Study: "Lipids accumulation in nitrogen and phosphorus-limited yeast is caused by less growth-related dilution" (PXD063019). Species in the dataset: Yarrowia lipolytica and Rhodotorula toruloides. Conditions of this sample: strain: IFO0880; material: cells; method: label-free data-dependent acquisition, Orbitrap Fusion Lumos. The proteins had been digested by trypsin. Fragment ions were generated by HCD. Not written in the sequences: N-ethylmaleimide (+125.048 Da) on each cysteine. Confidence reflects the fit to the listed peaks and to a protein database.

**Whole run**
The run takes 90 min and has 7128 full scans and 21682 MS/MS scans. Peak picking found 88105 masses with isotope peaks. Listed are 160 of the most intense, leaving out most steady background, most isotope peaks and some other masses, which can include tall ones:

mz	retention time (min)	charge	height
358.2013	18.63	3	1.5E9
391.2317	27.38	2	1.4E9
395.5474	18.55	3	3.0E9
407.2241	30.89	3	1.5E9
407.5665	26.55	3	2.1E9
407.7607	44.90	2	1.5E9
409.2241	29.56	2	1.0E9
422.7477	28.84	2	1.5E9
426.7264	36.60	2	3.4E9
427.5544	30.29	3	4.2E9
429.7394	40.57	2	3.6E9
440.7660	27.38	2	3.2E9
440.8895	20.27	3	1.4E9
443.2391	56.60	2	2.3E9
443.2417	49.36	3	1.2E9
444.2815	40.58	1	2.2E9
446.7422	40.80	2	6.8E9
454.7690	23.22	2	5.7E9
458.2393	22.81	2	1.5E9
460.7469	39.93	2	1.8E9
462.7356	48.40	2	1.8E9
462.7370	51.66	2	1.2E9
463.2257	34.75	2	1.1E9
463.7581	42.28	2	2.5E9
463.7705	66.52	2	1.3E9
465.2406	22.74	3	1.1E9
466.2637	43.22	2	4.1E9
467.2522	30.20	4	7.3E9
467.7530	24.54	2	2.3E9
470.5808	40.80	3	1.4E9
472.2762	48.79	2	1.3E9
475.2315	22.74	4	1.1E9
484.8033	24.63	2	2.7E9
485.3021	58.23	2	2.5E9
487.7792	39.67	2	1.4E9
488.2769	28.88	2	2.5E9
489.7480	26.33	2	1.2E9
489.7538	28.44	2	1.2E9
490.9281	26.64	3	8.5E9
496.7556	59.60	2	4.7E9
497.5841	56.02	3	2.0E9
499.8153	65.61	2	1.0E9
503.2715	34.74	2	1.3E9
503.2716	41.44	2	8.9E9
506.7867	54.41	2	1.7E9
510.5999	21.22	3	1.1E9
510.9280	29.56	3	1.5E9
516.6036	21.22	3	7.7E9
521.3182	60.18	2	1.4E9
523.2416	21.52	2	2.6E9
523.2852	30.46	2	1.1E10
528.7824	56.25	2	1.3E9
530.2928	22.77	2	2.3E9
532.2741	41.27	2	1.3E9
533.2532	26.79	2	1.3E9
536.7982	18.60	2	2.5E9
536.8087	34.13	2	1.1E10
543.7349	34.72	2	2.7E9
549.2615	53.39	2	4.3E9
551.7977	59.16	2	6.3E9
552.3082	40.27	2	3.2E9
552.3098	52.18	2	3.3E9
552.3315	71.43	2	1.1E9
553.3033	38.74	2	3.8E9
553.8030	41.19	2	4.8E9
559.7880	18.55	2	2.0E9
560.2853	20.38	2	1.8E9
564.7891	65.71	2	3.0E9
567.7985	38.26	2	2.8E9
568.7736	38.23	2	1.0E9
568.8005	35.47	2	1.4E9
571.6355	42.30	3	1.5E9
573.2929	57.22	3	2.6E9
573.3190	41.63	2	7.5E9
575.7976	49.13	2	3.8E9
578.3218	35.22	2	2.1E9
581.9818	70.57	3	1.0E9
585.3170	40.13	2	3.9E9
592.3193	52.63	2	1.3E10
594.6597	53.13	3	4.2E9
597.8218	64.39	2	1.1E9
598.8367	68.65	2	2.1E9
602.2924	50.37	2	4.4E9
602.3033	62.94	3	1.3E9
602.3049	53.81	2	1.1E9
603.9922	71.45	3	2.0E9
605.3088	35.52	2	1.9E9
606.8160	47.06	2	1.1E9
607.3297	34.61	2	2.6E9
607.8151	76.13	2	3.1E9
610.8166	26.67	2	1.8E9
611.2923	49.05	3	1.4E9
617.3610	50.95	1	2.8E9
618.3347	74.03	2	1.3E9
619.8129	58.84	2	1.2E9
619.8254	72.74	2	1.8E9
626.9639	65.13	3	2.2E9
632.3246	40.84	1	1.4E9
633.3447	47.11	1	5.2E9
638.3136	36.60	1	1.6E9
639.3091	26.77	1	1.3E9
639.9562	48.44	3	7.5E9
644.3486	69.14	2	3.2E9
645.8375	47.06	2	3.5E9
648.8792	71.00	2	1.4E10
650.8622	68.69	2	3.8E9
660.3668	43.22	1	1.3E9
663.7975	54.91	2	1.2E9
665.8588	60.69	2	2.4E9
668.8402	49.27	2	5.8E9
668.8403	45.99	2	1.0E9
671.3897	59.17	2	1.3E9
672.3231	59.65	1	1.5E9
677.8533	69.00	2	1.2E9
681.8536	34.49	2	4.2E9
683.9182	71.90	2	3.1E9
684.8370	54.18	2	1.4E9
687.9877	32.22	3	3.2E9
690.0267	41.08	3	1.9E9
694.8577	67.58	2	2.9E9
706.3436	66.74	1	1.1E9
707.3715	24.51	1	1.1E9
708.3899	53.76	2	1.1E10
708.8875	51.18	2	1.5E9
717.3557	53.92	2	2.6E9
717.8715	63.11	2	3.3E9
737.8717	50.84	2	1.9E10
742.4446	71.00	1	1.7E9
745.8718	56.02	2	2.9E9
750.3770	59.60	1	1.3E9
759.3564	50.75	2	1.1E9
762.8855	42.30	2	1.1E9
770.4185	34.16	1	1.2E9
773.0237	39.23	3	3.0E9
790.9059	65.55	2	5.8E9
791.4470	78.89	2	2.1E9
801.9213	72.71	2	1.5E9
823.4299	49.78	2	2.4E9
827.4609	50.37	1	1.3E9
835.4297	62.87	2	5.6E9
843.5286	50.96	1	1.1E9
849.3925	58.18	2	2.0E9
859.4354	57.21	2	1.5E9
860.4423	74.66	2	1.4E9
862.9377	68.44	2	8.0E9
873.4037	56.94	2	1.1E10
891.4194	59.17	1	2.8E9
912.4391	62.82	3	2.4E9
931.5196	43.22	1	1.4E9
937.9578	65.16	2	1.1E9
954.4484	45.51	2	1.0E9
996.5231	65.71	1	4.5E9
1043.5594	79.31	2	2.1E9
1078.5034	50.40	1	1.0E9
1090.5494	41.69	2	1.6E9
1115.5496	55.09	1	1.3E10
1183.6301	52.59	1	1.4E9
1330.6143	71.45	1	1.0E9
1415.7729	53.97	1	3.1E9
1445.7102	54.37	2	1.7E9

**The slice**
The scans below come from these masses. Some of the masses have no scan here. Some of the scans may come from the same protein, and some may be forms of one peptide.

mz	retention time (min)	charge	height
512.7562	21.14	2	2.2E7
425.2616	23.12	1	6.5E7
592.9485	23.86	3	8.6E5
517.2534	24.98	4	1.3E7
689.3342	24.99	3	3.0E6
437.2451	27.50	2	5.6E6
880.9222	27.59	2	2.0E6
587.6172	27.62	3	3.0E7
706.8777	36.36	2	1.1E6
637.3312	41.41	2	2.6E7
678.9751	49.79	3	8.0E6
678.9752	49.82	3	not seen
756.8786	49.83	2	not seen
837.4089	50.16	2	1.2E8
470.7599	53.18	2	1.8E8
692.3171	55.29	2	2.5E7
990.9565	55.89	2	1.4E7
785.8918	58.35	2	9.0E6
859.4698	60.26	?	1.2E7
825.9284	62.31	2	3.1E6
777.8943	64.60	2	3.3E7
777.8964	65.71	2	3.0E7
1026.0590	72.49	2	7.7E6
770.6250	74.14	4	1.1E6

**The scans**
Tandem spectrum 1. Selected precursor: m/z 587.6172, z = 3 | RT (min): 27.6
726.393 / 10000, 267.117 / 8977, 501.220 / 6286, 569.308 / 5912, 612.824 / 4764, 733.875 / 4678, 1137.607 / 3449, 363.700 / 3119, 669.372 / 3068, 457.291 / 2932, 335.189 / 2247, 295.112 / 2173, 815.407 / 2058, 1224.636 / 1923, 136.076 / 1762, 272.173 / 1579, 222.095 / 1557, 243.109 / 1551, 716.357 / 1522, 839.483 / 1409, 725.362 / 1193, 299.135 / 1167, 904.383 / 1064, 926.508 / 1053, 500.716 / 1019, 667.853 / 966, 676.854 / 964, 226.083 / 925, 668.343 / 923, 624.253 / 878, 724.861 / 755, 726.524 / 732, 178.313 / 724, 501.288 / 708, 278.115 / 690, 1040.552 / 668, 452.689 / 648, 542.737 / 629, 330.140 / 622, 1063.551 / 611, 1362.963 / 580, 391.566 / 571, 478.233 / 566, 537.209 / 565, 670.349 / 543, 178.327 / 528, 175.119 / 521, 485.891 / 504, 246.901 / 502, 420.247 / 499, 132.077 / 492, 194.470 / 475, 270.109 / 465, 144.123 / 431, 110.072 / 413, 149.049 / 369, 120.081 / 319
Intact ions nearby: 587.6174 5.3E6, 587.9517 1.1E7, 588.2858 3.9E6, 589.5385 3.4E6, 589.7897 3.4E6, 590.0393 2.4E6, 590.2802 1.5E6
Peak labels: y1 +R (175.119) | y2 +P (272.173) | y4 +GK (457.291) | y6 +PD (669.372) | y6 2+ (335.189) | y7 +G (726.393) | y7 2+ (363.700) | y8 +I (839.483) | y8 2+ (420.247) | y9 +S (926.508) | y10 +N (1040.552) | y11 +P (1137.607) | y11 2+ (569.308) | y12 +S (1224.636) | y12 2+ (612.824) | y13 2+ +Q (676.854) | y14 2+ +N (733.875) | y15 2+ +Y (815.407) | b2 +MY (295.112) | b5 +NQS (624.253) | y13-H2O 2+ (667.853) | y13-NH3 2+ (668.343) | y14-NH3 2+ (725.362) | a2 (267.117) | internal NQ (243.109) | internal GPD (270.109) | internal YN (278.115) | internal SPN (299.135) | internal NQS (330.140) | Y immonium (136.076)
Hits:
#1 MYNQSPNSIGPDGKPR | 0.99

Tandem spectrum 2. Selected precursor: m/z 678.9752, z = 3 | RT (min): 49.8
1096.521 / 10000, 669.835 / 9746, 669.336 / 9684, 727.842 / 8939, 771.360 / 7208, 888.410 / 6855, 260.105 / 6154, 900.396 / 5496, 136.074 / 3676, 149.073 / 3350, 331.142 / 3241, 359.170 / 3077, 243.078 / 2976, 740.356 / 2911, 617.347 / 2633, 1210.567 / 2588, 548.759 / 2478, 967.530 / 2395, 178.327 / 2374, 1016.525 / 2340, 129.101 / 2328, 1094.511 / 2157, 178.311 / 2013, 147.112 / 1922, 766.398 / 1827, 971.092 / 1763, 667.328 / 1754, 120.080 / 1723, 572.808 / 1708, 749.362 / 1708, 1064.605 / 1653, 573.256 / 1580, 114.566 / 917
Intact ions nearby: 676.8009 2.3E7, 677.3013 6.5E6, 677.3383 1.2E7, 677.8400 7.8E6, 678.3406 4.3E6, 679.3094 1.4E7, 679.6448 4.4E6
Peak labels: y8 (900.396) | y10 +PV (1096.521) | y10 2+ (548.759) | y11 +N (1210.567) | y13 2+ +PF (727.842) | y14 2+ +S (771.360) | y16 2+ +AY (888.410) | b2 +MQ (260.105) | b3 +A (331.142) | b2-NH3 (243.078) | internal PFN (359.170) | F immonium (120.080) | Y immonium (136.074)
Hits:
#1 MQAYSPFNPVGAQHHYTS | 0.90

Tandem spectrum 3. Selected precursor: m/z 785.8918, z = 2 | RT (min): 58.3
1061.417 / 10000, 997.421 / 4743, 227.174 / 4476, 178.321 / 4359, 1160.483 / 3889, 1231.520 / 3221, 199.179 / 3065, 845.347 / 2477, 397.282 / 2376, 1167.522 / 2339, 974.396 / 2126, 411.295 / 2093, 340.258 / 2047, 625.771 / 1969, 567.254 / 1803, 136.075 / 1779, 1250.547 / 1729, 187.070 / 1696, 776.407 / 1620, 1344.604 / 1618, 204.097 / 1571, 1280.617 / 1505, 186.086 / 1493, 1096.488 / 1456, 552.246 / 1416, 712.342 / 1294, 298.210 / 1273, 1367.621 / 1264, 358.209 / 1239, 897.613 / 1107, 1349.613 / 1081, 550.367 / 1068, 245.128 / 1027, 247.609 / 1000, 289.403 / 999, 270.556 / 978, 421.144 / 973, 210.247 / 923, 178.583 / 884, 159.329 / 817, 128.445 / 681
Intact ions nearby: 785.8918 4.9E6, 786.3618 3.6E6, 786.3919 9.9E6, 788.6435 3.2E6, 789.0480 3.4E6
Peak labels: y5 (567.254) | y7 +YD (845.347) | y9 +SE (1061.417) | y10 +V (1160.483) | y11 +A (1231.520) | y12 +L (1344.604) | b2 +IL (227.174) | b3 +L (340.258) | b4 +A (411.295) | y9-CH4SO (997.421) | y10-CH4SO (1096.488) | y11-CH4SO (1167.522) | a2 (199.179) | internal LLA (298.210) | internal LLAV (397.282) | Y immonium (136.075)
Hits:
#1 ILLAVSEYDSSAM(ox)R | 0.99

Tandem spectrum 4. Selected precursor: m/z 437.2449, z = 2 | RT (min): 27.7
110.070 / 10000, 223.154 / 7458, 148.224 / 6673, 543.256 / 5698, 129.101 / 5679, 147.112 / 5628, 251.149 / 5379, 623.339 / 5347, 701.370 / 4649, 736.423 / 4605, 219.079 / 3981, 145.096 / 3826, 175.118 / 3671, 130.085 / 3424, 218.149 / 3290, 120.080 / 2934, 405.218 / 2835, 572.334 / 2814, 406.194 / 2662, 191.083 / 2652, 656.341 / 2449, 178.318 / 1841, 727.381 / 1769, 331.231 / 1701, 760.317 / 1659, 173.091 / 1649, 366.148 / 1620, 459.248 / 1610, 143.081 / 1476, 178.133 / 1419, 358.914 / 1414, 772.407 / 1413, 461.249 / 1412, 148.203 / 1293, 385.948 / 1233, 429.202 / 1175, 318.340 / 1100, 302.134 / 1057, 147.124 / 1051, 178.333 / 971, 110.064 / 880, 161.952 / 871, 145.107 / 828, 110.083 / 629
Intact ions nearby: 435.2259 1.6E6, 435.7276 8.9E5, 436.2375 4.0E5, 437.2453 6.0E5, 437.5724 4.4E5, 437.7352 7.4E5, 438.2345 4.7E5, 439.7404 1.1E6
Peak labels: y1 +K (147.112) | y2 +A (218.149) | y3 +I (331.231) | y5 +YE (623.339) | y6 +I (736.423) | b2 +HI (251.149) | b4 +YE (543.256) | b5 +I (656.341) | b6 +A (727.381) | y1-H2O (129.101) | y1-NH3 (130.085) | a2 (223.154) | internal IYE (406.194) | H immonium (110.070)
Hits:
#1 HIYEIAK | 0.90

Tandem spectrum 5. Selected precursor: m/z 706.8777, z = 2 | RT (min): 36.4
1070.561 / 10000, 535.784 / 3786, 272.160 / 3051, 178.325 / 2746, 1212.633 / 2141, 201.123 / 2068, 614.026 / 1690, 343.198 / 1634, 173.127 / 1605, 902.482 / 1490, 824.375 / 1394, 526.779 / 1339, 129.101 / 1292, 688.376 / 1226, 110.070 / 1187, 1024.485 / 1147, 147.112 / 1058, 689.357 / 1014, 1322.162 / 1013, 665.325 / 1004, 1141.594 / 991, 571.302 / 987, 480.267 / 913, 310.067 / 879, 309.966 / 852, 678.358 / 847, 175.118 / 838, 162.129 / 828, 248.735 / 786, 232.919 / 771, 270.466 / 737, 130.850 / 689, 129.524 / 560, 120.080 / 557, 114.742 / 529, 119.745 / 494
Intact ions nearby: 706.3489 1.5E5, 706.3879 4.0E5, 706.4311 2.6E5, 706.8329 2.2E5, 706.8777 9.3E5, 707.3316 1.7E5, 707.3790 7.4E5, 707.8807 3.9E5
Peak labels: y1 +R (175.118) | y11 (1070.561) | y11 2+ (535.784) | y12 +A (1141.594) | y12 2+ (571.302) | y13 +A (1212.633) | b2 +TV (201.123) | b3 +A (272.160) | b4 +A (343.198) | y11-H2O 2+ (526.779) | a2 (173.127)
Hits:
#1 TVAAPATSASGPLNR | 0.90

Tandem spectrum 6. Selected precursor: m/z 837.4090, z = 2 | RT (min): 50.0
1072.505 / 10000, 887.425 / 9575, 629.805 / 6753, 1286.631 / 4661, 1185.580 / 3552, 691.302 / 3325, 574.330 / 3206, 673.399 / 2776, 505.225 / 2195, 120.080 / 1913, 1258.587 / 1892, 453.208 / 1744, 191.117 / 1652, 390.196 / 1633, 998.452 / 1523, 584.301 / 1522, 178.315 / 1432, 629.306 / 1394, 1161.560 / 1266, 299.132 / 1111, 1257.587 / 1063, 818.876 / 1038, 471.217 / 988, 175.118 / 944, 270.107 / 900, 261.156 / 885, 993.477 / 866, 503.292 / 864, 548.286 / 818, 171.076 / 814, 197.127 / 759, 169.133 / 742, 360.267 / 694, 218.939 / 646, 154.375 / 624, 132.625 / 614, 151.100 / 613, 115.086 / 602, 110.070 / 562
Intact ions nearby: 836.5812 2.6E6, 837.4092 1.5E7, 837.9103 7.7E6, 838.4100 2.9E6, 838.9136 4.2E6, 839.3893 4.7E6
Peak labels: y3 +GGK (261.156) | y4 +E (390.196) | y5 +D (505.225) | y6 +W (691.302) | y8 +PV (887.425) | y10 +GQ (1072.505) | y11 +I (1185.580) | y12 +T (1286.631) | y9-NH3 (998.452) | b4-H2O (299.132) | b6-H2O (471.217) | b7-H2O (584.301) | internal PV-CO (169.133) | internal PV (197.127)
Hits:
#1 AGSTATIGQPVWDEGGK | 0.99

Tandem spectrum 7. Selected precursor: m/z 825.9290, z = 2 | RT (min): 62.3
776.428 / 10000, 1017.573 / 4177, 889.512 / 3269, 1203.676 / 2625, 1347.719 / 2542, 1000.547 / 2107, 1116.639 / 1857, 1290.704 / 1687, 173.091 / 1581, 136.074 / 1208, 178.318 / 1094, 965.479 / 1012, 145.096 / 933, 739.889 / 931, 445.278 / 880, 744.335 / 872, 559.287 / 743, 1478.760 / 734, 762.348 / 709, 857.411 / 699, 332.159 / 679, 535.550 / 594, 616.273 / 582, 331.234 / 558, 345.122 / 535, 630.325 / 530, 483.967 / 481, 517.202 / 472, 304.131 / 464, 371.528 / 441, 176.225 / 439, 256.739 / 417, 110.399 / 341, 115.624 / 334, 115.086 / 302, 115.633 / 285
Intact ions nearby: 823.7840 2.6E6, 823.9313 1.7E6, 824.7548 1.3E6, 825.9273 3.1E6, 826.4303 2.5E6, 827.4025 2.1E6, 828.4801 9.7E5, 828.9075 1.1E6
Peak labels: y3 +LAK (331.234) | y4 +N (445.278) | y7 +PAY (776.428) | y8 +L (889.512) | y9 +Q (1017.573) | y10 +V (1116.639) | y11 +S (1203.676) | y12 +S (1290.704) | y13 +G (1347.719) | y14 +M (1478.760) | y14 2+ (739.889) | b2 +TA (173.091) | b3 +M (304.131) | b8 (762.348) | y9-NH3 (1000.547) | b6-H2O (517.202) | b7-H2O (616.273) | b8-H2O (744.335) | b9-H2O (857.411) | a2 (145.096) | internal PAY (332.159) | internal PAYNL (559.287) | internal PAYNLA (630.325) | Y immonium (136.074)
Hits:
#1 TAMGSSVQLPAYNLAK | 0.99

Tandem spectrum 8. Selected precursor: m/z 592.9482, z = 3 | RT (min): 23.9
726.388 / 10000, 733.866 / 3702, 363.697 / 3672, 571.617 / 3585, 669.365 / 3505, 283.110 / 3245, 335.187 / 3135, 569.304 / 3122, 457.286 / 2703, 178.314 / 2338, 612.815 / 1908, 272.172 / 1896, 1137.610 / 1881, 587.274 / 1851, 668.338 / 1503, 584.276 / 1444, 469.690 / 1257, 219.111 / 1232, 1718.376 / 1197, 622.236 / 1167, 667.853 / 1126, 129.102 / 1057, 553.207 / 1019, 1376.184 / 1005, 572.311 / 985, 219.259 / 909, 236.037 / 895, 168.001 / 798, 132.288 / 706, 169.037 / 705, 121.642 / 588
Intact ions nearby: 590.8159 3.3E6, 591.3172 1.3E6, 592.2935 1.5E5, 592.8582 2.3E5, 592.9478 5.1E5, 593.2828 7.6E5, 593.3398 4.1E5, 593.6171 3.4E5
Against scan 1, the neutral mass is about 15.99 Da heavier. The peaks in common include that scan's y6, y6 2+, y7, y7 2+, y11, y11 2+, y12 2+ and y14 2+.
Peak labels: y2 +PR (272.172) | y4 +GK (457.286) | y5 +D (572.311) | y6 +P (669.365) | y6 2+ (335.187) | y7 +G (726.388) | y7 2+ (363.697) | y11 (1137.610) | y11 2+ (569.304) | y12 2+ +S (612.815) | y14 2+ +NQ (733.866) | b4 (553.207) | y13-H2O 2+ (667.853) | y13-NH3 2+ (668.338) | b5-H2O (622.236) | a2 (283.110) | precursor-CH4SO 3+ (571.617) | precursor-NH3 3+ (587.274)
Hits:
#1 M(ox)YNQSPNSIGPDGKPR | 0.99

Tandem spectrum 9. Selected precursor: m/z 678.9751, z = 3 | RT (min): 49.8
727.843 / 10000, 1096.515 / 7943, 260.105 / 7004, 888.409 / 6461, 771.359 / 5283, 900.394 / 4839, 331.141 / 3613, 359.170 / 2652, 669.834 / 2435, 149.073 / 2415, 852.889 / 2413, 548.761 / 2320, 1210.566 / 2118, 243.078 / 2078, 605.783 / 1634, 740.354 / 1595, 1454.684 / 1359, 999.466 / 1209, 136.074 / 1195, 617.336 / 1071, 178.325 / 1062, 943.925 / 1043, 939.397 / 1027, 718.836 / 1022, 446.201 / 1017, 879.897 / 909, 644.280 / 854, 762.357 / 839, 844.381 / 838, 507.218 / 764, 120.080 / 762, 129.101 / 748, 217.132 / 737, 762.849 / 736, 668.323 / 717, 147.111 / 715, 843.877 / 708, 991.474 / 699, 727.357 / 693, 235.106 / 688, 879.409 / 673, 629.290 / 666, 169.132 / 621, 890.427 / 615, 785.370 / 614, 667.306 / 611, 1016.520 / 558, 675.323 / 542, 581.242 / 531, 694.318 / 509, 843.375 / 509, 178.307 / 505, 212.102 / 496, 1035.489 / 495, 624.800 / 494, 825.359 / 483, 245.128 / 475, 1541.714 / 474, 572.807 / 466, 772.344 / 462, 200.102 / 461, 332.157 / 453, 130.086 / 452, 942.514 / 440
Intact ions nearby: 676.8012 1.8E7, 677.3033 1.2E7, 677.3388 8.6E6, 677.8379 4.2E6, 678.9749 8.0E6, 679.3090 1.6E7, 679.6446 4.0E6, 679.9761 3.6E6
The same precursor as scan 2 and at about the same time. Shared peaks include that scan's b3, y8, y10, y10 2+, y11, y13 2+, y14 2+ and y16 2+.
Peak labels: y4 (507.218) | y5 +H (644.280) | y6 +Q (772.344) | y7 +A (843.375) | y8 +G (900.394) | y9 +V (999.466) | y10 +P (1096.515) | y10 2+ (548.761) | y11 +N (1210.566) | y11 2+ (605.783) | y13 +PF (1454.684) | y13 2+ (727.843) | y14 +S (1541.714) | y14 2+ (771.359) | y15 2+ +Y (852.889) | y16 2+ +A (888.409) | b2 +MQ (260.105) | b3 +A (331.141) | b5 +YS (581.242) | b7 +PF (825.359) | b8 +N (939.397) | y13-H2O 2+ (718.836) | y14-H2O 2+ (762.357) | y14-NH3 2+ (762.849) | y15-H2O 2+ (843.877) | y15-NH3 2+ (844.381) | y16-H2O 2+ (879.409) | y16-NH3 2+ (879.897) | y17-NH3 2+ (943.925) | b2-NH3 (243.078) | internal QA (200.102) | internal NP (212.102) | internal PF-CO (217.132) | internal AY (235.106) | internal PF (245.128) | internal SPF (332.157) | internal PFN (359.170) | internal SPFN (446.201) | F immonium (120.080) | Y immonium (136.074)
Hits:
#1 MQAYSPFNPVGAQHHYTS | 0.99

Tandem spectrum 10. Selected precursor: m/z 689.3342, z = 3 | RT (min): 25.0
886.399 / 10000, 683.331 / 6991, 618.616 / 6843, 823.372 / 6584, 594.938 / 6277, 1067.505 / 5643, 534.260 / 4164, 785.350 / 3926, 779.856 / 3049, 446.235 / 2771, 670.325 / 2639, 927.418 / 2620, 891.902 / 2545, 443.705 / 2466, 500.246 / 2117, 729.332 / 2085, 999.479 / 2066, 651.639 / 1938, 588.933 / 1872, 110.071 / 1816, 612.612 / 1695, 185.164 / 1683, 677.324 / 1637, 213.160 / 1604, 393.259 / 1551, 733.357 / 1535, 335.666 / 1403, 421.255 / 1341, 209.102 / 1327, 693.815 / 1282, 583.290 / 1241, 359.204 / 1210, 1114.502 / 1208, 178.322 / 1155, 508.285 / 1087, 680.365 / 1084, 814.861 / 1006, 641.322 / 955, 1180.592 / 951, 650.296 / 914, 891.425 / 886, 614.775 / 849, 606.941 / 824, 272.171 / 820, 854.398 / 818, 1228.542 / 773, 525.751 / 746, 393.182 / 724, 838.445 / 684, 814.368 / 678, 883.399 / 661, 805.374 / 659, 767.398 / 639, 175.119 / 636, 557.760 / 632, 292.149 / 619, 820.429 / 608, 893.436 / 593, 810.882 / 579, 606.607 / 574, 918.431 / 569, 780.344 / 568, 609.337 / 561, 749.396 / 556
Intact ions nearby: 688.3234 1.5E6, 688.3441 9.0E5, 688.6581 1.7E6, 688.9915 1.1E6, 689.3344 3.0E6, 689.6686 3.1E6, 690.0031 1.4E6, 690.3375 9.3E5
Peak labels: y1 +R (175.119) | y2 +P (272.171) | y3 +S (359.204) | y4 +S (446.235) | y5 +H (583.290) | y5 2+ (292.149) | y6 +S (670.325) | y6 2+ (335.666) | y7 +D (785.350) | y7 2+ (393.182) | y8 +T (886.399) | y8 2+ (443.705) | y9 +I (999.479) | y9 2+ (500.246) | y10 +D (1114.502) | y10 2+ (557.760) | y11 +N (1228.542) | y11 2+ (614.775) | y12 2+ +A (650.296) | y13 2+ +S (693.815) | y14 2+ +A (729.332) | y15 2+ +T (779.856) | y16 2+ +S (823.372) | y17 2+ +H (891.902) | y17 3+ (594.938) | y18 2+ +A (927.418) | y18 3+ (618.616) | y19 3+ +V (651.639) | b2 +LV (213.160) | b4 +AH (421.255) | b5 +S (508.285) | b6 +T (609.337) | b7 +A (680.365) | b8 +S (767.398) | b9 +A (838.445) | b11 +ND (1067.505) | b11 2+ (534.260) | b12 +I (1180.592) | b13 2+ +T (641.322) | b16 2+ +DSH (810.882) | b17 2+ +S (854.398) | y16-H2O 2+ (814.368) | y16-NH3 2+ (814.861) | y17-NH3 2+ (883.399) | b8-H2O (749.396) | b9-H2O (820.429) | b11-NH3 2+ (525.751) | b15-H2O 2+ (733.357) | a2 (185.164) | a4 (393.259) | precursor-H2O 3+ (683.331) | internal AH (209.102) | H immonium (110.071)
Hits:
#1 LVAHSTASANDITDSHSSPR | 0.99

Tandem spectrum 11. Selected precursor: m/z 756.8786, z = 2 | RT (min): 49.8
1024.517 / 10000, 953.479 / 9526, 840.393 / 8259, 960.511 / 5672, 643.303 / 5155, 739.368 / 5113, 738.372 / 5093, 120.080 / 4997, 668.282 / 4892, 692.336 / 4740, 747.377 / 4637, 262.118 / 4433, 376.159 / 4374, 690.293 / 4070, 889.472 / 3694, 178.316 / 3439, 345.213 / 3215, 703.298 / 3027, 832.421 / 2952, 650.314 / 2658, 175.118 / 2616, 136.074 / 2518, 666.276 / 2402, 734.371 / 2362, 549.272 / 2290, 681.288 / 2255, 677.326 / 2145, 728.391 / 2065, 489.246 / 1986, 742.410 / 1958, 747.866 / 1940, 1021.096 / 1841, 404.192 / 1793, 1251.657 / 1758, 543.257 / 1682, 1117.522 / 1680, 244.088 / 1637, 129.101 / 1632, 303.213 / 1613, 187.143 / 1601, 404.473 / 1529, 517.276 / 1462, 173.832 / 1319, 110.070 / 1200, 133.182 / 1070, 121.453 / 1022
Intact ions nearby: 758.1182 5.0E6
Peak labels: y3 +PTK (345.213) | y5 +GM(ox) (549.272) | y6 +Q (677.326) | y7 +Y (840.393) | y8 +L (953.479) | y9 +A (1024.517) | y11 +NL (1251.657) | b2 +FN (262.118) | b3 +N (376.159) | b4 +L (489.246) | y1-H2O (129.101) | y8-CH4SO (889.472) | y9-CH4SO (960.511) | b5-NH3 (543.257) | precursor-H2O 2+ (747.866) | F immonium (120.080) | Y immonium (136.074)
Hits:
#1 FNNLALYQGM(ox)PTK | 0.99

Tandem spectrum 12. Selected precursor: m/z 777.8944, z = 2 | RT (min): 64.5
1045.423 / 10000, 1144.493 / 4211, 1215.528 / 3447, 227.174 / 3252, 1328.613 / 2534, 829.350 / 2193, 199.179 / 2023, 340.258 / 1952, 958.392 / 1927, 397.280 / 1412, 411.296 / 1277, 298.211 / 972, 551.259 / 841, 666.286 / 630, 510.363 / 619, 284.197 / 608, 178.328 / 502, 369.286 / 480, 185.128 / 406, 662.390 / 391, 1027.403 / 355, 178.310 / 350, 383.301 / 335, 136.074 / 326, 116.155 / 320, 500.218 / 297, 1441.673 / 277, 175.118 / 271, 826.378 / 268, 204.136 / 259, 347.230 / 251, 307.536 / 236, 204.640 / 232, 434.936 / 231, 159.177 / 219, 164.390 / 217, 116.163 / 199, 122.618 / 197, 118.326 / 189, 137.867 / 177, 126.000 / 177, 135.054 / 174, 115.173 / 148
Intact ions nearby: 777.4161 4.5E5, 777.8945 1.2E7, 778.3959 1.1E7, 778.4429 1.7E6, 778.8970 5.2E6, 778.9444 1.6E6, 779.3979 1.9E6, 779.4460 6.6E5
Relative to scan 3, the neutral mass is about 15.99 Da lighter. Recurring here: scan 3's b2, b3 and b4. Moved by the same mass: scan 3's y5 to 551.259, y7 to 829.350, y9 to 1045.423, y10 to 1144.493, y11 to 1215.528.
Peak labels: y1 +R (175.118) | y5 (551.259) | y6 +D (666.286) | y7 +Y (829.350) | y8 +E (958.392) | y9 +S (1045.423) | y10 +V (1144.493) | y11 +A (1215.528) | y12 +L (1328.613) | b2 +IL (227.174) | b3 +L (340.258) | b4 +A (411.296) | b5 +V (510.363) | y9-H2O (1027.403) | a2 (199.179) | a4 (383.301) | internal LA (185.128) | internal LAV (284.197) | internal LLA (298.211) | internal LLAV (397.280) | Y immonium (136.074)
Hits:
#1 ILLAVSEYDSSAMR | 0.99

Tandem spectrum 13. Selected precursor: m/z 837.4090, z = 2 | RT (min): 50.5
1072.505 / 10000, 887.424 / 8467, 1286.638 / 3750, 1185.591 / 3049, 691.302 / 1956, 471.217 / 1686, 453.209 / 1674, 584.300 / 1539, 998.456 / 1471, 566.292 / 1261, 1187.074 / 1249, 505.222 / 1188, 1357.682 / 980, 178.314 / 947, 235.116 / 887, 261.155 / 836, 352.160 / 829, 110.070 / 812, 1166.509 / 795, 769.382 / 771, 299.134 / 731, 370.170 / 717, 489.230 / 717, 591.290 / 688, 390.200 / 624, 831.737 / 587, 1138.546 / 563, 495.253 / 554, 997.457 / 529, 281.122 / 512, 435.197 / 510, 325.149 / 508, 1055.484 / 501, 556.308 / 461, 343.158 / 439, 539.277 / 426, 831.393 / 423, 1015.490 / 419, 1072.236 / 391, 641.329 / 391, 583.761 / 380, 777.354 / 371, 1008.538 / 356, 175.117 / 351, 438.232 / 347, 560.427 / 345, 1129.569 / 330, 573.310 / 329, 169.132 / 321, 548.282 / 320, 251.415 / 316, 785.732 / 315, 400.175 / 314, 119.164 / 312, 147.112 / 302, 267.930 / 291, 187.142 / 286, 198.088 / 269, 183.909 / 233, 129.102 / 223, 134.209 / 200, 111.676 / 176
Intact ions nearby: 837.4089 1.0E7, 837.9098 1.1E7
The same precursor as scan 6 and at about the same time. Shared peaks include scan 6's y3, y4, y5, y6, y8, y10, y11 and y12.
Peak labels: y1 +K (147.112) | y3 +GG (261.155) | y4 +E (390.200) | y5 +D (505.222) | y6 +W (691.302) | y8 +PV (887.424) | y9 +Q (1015.490) | y10 +G (1072.505) | y11 +I (1185.591) | y12 +T (1286.638) | y13 +A (1357.682) | b6 (489.230) | y1-H2O (129.102) | y9-H2O (997.457) | y9-NH3 (998.456) | y10-NH3 (1055.484) | b3-H2O (198.088) | b4-H2O (299.134) | b5-H2O (370.170) | b6-H2O (471.217) | b7-H2O (584.300) | b8-H2O (641.329) | b9-H2O (769.382)
Hits:
#1 AGSTATIGQPVWDEGGK | 0.99

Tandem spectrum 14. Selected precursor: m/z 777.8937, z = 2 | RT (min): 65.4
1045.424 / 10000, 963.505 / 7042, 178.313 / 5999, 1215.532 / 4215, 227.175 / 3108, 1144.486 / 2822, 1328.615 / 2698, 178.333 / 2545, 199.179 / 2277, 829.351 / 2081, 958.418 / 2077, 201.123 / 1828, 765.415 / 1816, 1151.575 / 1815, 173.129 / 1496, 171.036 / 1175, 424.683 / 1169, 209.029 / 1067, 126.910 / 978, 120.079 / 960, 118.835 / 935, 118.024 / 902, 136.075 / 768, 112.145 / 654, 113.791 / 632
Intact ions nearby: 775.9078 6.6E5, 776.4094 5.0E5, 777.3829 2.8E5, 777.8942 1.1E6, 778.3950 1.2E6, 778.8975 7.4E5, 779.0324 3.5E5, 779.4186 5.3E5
Same precursor as scan 12. Recurring here: that scan's b2, y7, y9, y10, y11 and y12.
Peak labels: y7 (829.351) | y9 +SE (1045.424) | y10 +V (1144.486) | y11 +A (1215.532) | y12 +L (1328.615) | b2 +IL (227.175) | a2 (199.179) | Y immonium (136.075)
Hits:
#1 ILLAVSEYDSSAMR | 0.90

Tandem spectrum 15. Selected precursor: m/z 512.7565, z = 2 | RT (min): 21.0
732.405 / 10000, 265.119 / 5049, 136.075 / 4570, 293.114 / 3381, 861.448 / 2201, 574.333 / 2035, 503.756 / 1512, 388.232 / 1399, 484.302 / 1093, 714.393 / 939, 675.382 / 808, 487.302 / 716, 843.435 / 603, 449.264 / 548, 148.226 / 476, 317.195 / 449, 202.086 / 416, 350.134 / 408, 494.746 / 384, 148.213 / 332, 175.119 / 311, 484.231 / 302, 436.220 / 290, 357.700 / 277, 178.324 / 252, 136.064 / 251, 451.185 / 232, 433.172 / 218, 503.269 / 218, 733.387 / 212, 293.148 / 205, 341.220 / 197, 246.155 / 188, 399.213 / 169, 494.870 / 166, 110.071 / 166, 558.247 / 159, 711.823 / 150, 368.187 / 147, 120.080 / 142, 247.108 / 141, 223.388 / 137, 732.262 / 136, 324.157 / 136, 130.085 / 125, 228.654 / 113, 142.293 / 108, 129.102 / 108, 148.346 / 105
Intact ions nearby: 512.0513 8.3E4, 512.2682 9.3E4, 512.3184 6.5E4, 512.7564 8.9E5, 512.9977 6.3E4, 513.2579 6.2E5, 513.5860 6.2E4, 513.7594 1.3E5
Peak labels: y1 +R (175.119) | y2 +A (246.155) | y3 +A (317.195) | y4 +A (388.232) | y5 +V (487.302) | y6 +S (574.333) | y7 +T (675.382) | y8 +G (732.405) | y9 +E (861.448) | b2 +YE (293.114) | b3 +G (350.134) | b4 +T (451.185) | y8-H2O (714.393) | y8-H2O 2+ (357.700) | y9-H2O (843.435) | b4-H2O (433.172) | a2 (265.119) | precursor-H2O 2+ (503.756) | Y immonium (136.075)
Hits:
#1 YEGTSVAAAR | 0.99

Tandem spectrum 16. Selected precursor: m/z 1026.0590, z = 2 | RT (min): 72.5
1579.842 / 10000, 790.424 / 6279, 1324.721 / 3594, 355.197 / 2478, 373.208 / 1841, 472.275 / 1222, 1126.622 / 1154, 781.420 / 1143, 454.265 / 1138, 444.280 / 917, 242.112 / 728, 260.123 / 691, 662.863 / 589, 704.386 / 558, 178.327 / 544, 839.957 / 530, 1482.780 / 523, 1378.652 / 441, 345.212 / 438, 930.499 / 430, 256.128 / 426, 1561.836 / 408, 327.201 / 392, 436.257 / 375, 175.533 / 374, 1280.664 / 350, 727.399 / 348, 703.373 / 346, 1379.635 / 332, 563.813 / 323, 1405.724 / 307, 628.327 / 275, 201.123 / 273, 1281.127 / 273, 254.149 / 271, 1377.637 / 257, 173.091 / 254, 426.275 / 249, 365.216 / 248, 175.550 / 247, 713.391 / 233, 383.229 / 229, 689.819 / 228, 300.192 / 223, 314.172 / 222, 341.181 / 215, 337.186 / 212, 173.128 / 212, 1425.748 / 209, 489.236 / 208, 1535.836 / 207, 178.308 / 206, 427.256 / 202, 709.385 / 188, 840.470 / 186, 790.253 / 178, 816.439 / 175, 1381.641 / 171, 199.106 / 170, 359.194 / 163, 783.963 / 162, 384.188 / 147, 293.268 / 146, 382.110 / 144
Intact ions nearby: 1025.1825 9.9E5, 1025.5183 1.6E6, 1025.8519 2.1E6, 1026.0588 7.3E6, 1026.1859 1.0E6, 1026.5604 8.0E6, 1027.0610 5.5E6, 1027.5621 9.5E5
Peak labels: y4 (489.236) | y6 +TI (703.373) | y8 +NI (930.499) | y10 +PV (1126.622) | y10 2+ (563.813) | y12 +PT (1324.721) | y12 2+ (662.863) | y13 2+ +T (713.391) | y14 +G (1482.780) | y15 +P (1579.842) | y15 2+ (790.424) | y16 2+ +V (839.957) | b2 +TA (173.091) | b3 +S (260.123) | b4 +L (373.208) | b5 +V (472.275) | b8 +PGT (727.399) | y13-H2O 2+ (704.386) | y15-H2O (1561.836) | y15-H2O 2+ (781.420) | b3-H2O (242.112) | b4-H2O (355.197) | b5-H2O (454.265) | b8-H2O (709.385) | a4 (345.212) | a5 (444.280) | internal SL-CO (173.128) | internal TP (199.106) | internal SL (201.123) | internal VPG (254.149) | internal PGT (256.128) | internal SLV (300.192) | internal VNI (327.201)
Hits:
#1 TASLVPGTPTPVNITIQADR | 0.99

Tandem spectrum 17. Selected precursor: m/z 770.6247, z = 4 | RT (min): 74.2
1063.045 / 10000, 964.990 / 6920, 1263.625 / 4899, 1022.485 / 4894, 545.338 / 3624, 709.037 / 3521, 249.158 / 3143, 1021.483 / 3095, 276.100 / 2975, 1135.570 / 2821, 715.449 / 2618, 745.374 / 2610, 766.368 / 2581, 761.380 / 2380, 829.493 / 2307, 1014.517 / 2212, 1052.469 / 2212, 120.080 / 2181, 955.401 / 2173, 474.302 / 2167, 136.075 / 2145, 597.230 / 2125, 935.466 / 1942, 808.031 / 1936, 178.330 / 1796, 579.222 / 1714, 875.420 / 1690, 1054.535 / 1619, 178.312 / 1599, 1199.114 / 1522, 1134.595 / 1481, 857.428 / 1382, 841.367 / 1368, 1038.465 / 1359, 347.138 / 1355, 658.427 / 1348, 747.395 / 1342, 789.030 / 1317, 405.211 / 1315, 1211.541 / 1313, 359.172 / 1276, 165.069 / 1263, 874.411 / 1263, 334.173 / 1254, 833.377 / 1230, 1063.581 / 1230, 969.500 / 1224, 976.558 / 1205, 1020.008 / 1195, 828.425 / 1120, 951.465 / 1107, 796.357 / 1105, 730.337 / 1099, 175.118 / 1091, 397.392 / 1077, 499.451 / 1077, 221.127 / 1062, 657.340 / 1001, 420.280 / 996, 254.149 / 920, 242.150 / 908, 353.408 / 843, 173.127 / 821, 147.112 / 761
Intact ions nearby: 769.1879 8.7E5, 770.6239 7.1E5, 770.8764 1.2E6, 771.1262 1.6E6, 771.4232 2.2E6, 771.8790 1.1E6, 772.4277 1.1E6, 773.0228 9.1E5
Peak labels: y1 +R (175.118) | y4 +SIV (474.302) | y5 +A (545.338) | y6 +L (658.427) | y7 +G (715.449) | y8 +N (829.493) | y9 +F (976.558) | y18 2+ (964.990) | y19 2+ +V (1014.517) | y20 2+ +P (1063.045) | y20 3+ (709.037) | y23 3+ +PFN (828.425) | y24 3+ +S (857.428) | y26 3+ +AY (935.466) | b2 +M(ox)Q (276.100) | b3 +A (347.138) | b5 +YS (597.230) | b7 +PF (841.367) | b8 +N (955.401) | b9 +P (1052.469) | b21 3+ (789.030) | b22 2+ +G (1211.541) | b22 3+ (808.031) | y20-NH3 2+ (1054.535) | b5-H2O (579.222) | precursor-NH3 4+ (766.368) | internal GLA (242.150) | internal PVG (254.149) | internal PFN (359.172) | F immonium (120.080) | Y immonium (136.075)
Hits:
#1 M(ox)QAYSPFNPVGAQHHYTSAFNGLASIVR | 0.99

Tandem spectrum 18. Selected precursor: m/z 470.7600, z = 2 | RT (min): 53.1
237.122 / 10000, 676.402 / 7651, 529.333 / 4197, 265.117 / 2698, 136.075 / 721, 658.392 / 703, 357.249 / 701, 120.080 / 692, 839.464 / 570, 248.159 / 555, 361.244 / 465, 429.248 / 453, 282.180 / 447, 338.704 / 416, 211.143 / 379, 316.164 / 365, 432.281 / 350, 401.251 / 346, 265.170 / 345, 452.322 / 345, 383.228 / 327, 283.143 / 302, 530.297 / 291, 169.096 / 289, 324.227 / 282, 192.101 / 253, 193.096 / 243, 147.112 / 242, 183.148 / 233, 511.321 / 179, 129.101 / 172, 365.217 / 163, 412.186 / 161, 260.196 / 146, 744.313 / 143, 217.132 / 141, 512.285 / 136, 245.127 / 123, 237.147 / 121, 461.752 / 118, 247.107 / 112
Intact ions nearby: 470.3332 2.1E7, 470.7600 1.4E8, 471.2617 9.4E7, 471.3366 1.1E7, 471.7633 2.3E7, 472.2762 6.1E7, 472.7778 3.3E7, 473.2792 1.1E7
Peak labels: y1 +K (147.112) | y2 +T (248.159) | y3 +L (361.244) | y4 +A (432.281) | y5 +P (529.333) | y5 2+ (265.170) | y6 +F (676.402) | y6 2+ (338.704) | y7 +Y (839.464) | b2 +TY (265.117) | b3 +F (412.186) | y1-H2O (129.101) | y5-H2O (511.321) | y6-H2O (658.392) | b2-H2O (247.107) | a2 (237.122) | precursor-H2O 2+ (461.752) | internal PA (169.096) | internal FP-CO (217.132) | internal FP (245.127) | internal PAL (282.180) | internal FPA (316.164) | internal PALT (383.228) | internal FPAL (429.248) | F immonium (120.080) | Y immonium (136.075)
Hits:
#1 TYFPALTK | 0.99

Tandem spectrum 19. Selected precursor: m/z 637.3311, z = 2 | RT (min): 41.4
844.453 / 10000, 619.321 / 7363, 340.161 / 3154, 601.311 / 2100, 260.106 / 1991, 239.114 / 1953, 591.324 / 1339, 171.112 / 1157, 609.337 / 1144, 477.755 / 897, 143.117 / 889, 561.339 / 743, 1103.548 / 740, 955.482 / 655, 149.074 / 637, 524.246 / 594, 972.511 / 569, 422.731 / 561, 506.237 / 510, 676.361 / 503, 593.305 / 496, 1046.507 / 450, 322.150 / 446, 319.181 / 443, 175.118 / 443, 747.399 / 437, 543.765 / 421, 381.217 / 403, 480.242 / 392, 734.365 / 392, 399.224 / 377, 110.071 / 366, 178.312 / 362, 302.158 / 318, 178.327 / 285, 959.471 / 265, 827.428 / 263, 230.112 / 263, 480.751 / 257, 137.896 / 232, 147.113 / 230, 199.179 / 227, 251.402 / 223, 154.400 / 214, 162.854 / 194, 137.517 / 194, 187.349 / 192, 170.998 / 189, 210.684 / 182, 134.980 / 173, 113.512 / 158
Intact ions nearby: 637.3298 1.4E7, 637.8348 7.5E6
Peak labels: y1 +R (175.118) | y5 (561.339) | y6 +D (676.361) | y7 +A (747.399) | y8 +P (844.453) | y8 2+ (422.731) | y9 +Q (972.511) | y10 +M (1103.548) | b2 +AV (171.112) | b3 +M (302.158) | y8-NH3 (827.428) | y9-NH3 (955.482) | y9-H2O 2+ (477.755) | y10-NH3 2+ (543.765) | y11-NH3 2+ (593.305) | a2 (143.117) | internal MQ (260.106)
Hits:
#1 AVMQPADTALTR | 0.99

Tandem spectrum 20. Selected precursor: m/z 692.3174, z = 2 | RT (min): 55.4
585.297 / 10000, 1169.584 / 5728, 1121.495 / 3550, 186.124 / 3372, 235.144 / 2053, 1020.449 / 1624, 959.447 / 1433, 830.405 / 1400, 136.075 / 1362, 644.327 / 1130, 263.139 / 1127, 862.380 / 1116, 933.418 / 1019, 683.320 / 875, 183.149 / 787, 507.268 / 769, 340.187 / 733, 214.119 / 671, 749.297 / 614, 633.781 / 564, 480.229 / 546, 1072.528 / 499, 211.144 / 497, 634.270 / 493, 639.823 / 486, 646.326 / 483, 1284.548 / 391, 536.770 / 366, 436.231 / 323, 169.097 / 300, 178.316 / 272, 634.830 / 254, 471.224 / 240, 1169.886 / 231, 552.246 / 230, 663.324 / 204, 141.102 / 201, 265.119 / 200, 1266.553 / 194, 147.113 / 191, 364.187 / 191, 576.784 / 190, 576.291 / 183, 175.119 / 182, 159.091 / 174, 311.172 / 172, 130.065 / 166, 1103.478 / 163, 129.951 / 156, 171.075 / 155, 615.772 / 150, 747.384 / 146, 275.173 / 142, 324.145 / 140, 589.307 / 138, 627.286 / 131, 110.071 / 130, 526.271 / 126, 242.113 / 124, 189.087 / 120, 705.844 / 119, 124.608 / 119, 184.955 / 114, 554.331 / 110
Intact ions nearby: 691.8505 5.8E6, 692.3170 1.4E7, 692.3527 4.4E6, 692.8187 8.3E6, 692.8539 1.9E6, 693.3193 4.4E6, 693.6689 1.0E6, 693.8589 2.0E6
Peak labels: y1 +K (147.113) | y2 +Q (275.173) | y4 +CM (634.270) | y5 +D (749.297) | y6 +L (862.380) | y7 +A (933.418) | y8 +S (1020.449) | y9 +T (1121.495) | b2 +VY (263.139) | b3 +T (364.187) | y9-H2O (1103.478) | y9-H2O 2+ (552.246) | y10-H2O (1266.553) | y10-H2O 2+ (633.781) | a2 (235.144) | Y immonium (136.075)
Hits:
#1 VYTSALDCMQK | 0.99
Further peaks fit a co-eluting peptide: NVPIEWHAFNR [z=2] - y1 (175.119) | b2 (214.119) | b3 (311.172) | y3 (436.231) | y4 (507.268) | y5 (644.327) | y6 (830.405) | y7 (959.447) | y8 (1072.528) | y9 (1169.584)

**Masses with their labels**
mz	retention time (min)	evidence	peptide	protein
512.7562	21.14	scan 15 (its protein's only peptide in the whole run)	YEGTSVAAAR	BY PROTMAP: gi|472587466|gb|EMS24962.1| C6 transcription factor [Rhodosporidium toruloides NP11] gi|647398515|emb|CDR42531.1| RHTO0S07e00562g1_1 [Rhodosporidium toruloides] (A0A0K3CNF7) (rests on one peptide)
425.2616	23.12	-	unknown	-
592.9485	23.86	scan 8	M(ox)YNQSPNSIGPDGKPR	BY PROTMAP: gi|647396241|emb|CDR38265.1| RHTO0S03e07118g1_1 [Rhodosporidium toruloides] (A0A0K3C7A7)
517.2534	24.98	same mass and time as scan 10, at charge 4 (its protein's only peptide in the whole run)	LVAHSTASANDITDSHSSPR	PIN domain-containing protein (A0A2T0A3V2) (rests on one peptide)
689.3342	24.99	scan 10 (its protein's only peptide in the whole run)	LVAHSTASANDITDSHSSPR	PIN domain-containing protein (A0A2T0A3V2) (rests on one peptide)
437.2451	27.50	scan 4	HIYEIAK	Large ribosomal subunit protein uL11m (A0A2T0A002)
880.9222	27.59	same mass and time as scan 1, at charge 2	MYNQSPNSIGPDGKPR	BY PROTMAP: gi|647396241|emb|CDR38265.1| RHTO0S03e07118g1_1 [Rhodosporidium toruloides] (A0A0K3C7A7)
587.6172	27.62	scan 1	MYNQSPNSIGPDGKPR	BY PROTMAP: gi|647396241|emb|CDR38265.1| RHTO0S03e07118g1_1 [Rhodosporidium toruloides] (A0A0K3C7A7)
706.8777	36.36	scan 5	TVAAPATSASGPLNR	peptidylprolyl isomerase (A0A0K3CM53)
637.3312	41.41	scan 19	AVMQPADTALTR	BY PROTMAP: gi|647396241|emb|CDR38265.1| RHTO0S03e07118g1_1 [Rhodosporidium toruloides] (A0A0K3C7A7)
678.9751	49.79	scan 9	MQAYSPFNPVGAQHHYTS	BY PROTMAP: gi|647396241|emb|CDR38265.1| RHTO0S03e07118g1_1 [Rhodosporidium toruloides] (A0A0K3C7A7)
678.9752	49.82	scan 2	MQAYSPFNPVGAQHHYTS	BY PROTMAP: gi|647396241|emb|CDR38265.1| RHTO0S03e07118g1_1 [Rhodosporidium toruloides] (A0A0K3C7A7)
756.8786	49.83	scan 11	FNNLALYQGM(ox)PTK	peptidylprolyl isomerase (A0A0K3CM53)
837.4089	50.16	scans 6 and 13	AGSTATIGQPVWDEGGK	peptidylprolyl isomerase (A0A0K3CM53)
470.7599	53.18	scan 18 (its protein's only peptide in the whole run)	TYFPALTK	BY PROTMAP: gi|472588457|gb|EMS25929.1| CRAL/TRIO domain-containing protein [Rhodosporidium toruloides NP11] gi|647396249|emb|CDR38273.1| RHTO0S03e07294g1_1 [Rhodosporidium toruloides] (A0A0K3C4X5) (rests on one peptide)
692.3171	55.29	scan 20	VYTSALDCMQK	BY PROTMAP: gi|647396241|emb|CDR38265.1| RHTO0S03e07118g1_1 [Rhodosporidium toruloides] (A0A0K3C7A7)
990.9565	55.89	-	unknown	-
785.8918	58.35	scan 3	ILLAVSEYDSSAM(ox)R	peptidylprolyl isomerase (A0A0K3CM53)
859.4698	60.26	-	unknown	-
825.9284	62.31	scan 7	TAMGSSVQLPAYNLAK	BY PROTMAP: gi|647396241|emb|CDR38265.1| RHTO0S03e07118g1_1 [Rhodosporidium toruloides] (A0A0K3C7A7)
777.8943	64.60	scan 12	ILLAVSEYDSSAMR	peptidylprolyl isomerase (A0A0K3CM53)
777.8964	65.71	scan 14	ILLAVSEYDSSAMR	peptidylprolyl isomerase (A0A0K3CM53)
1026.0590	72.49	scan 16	TASLVPGTPTPVNITIQADR	Large ribosomal subunit protein uL11m (A0A2T0A002)
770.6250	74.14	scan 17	M(ox)QAYSPFNPVGAQHHYTSAFNGLASIVR	BY PROTMAP: gi|647396241|emb|CDR38265.1| RHTO0S03e07118g1_1 [Rhodosporidium toruloides] (A0A0K3C7A7)

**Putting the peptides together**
- Scans 1, 2, 7, 8, 9, 17, 19 and 20: 6 peptides of BY PROTMAP: gi|647396241|emb|CDR38265.1| RHTO0S03e07118g1_1 [Rhodosporidium toruloides] (FGENESH: predicted gene_1.574, A0A0K3C7A7). These scans cover residues 88-98, 179-206, 224-239 and 267-294 of its 359 residues.
- Scans 3, 5, 6, 11, 12, 13 and 14: 4 peptides of peptidylprolyl isomerase (FGENESH: predicted gene_14.150, A0A0K3CM53). These scans cover residues 211-224, 386-402, 434-446 and 510-524 of its 677 residues.
- Scans 4 and 16: 2 peptides of Large ribosomal subunit protein uL11m (AAT19DRAFT_10161, A0A2T0A002). These scans cover residues 91-110 and 151-157 of its 190 residues.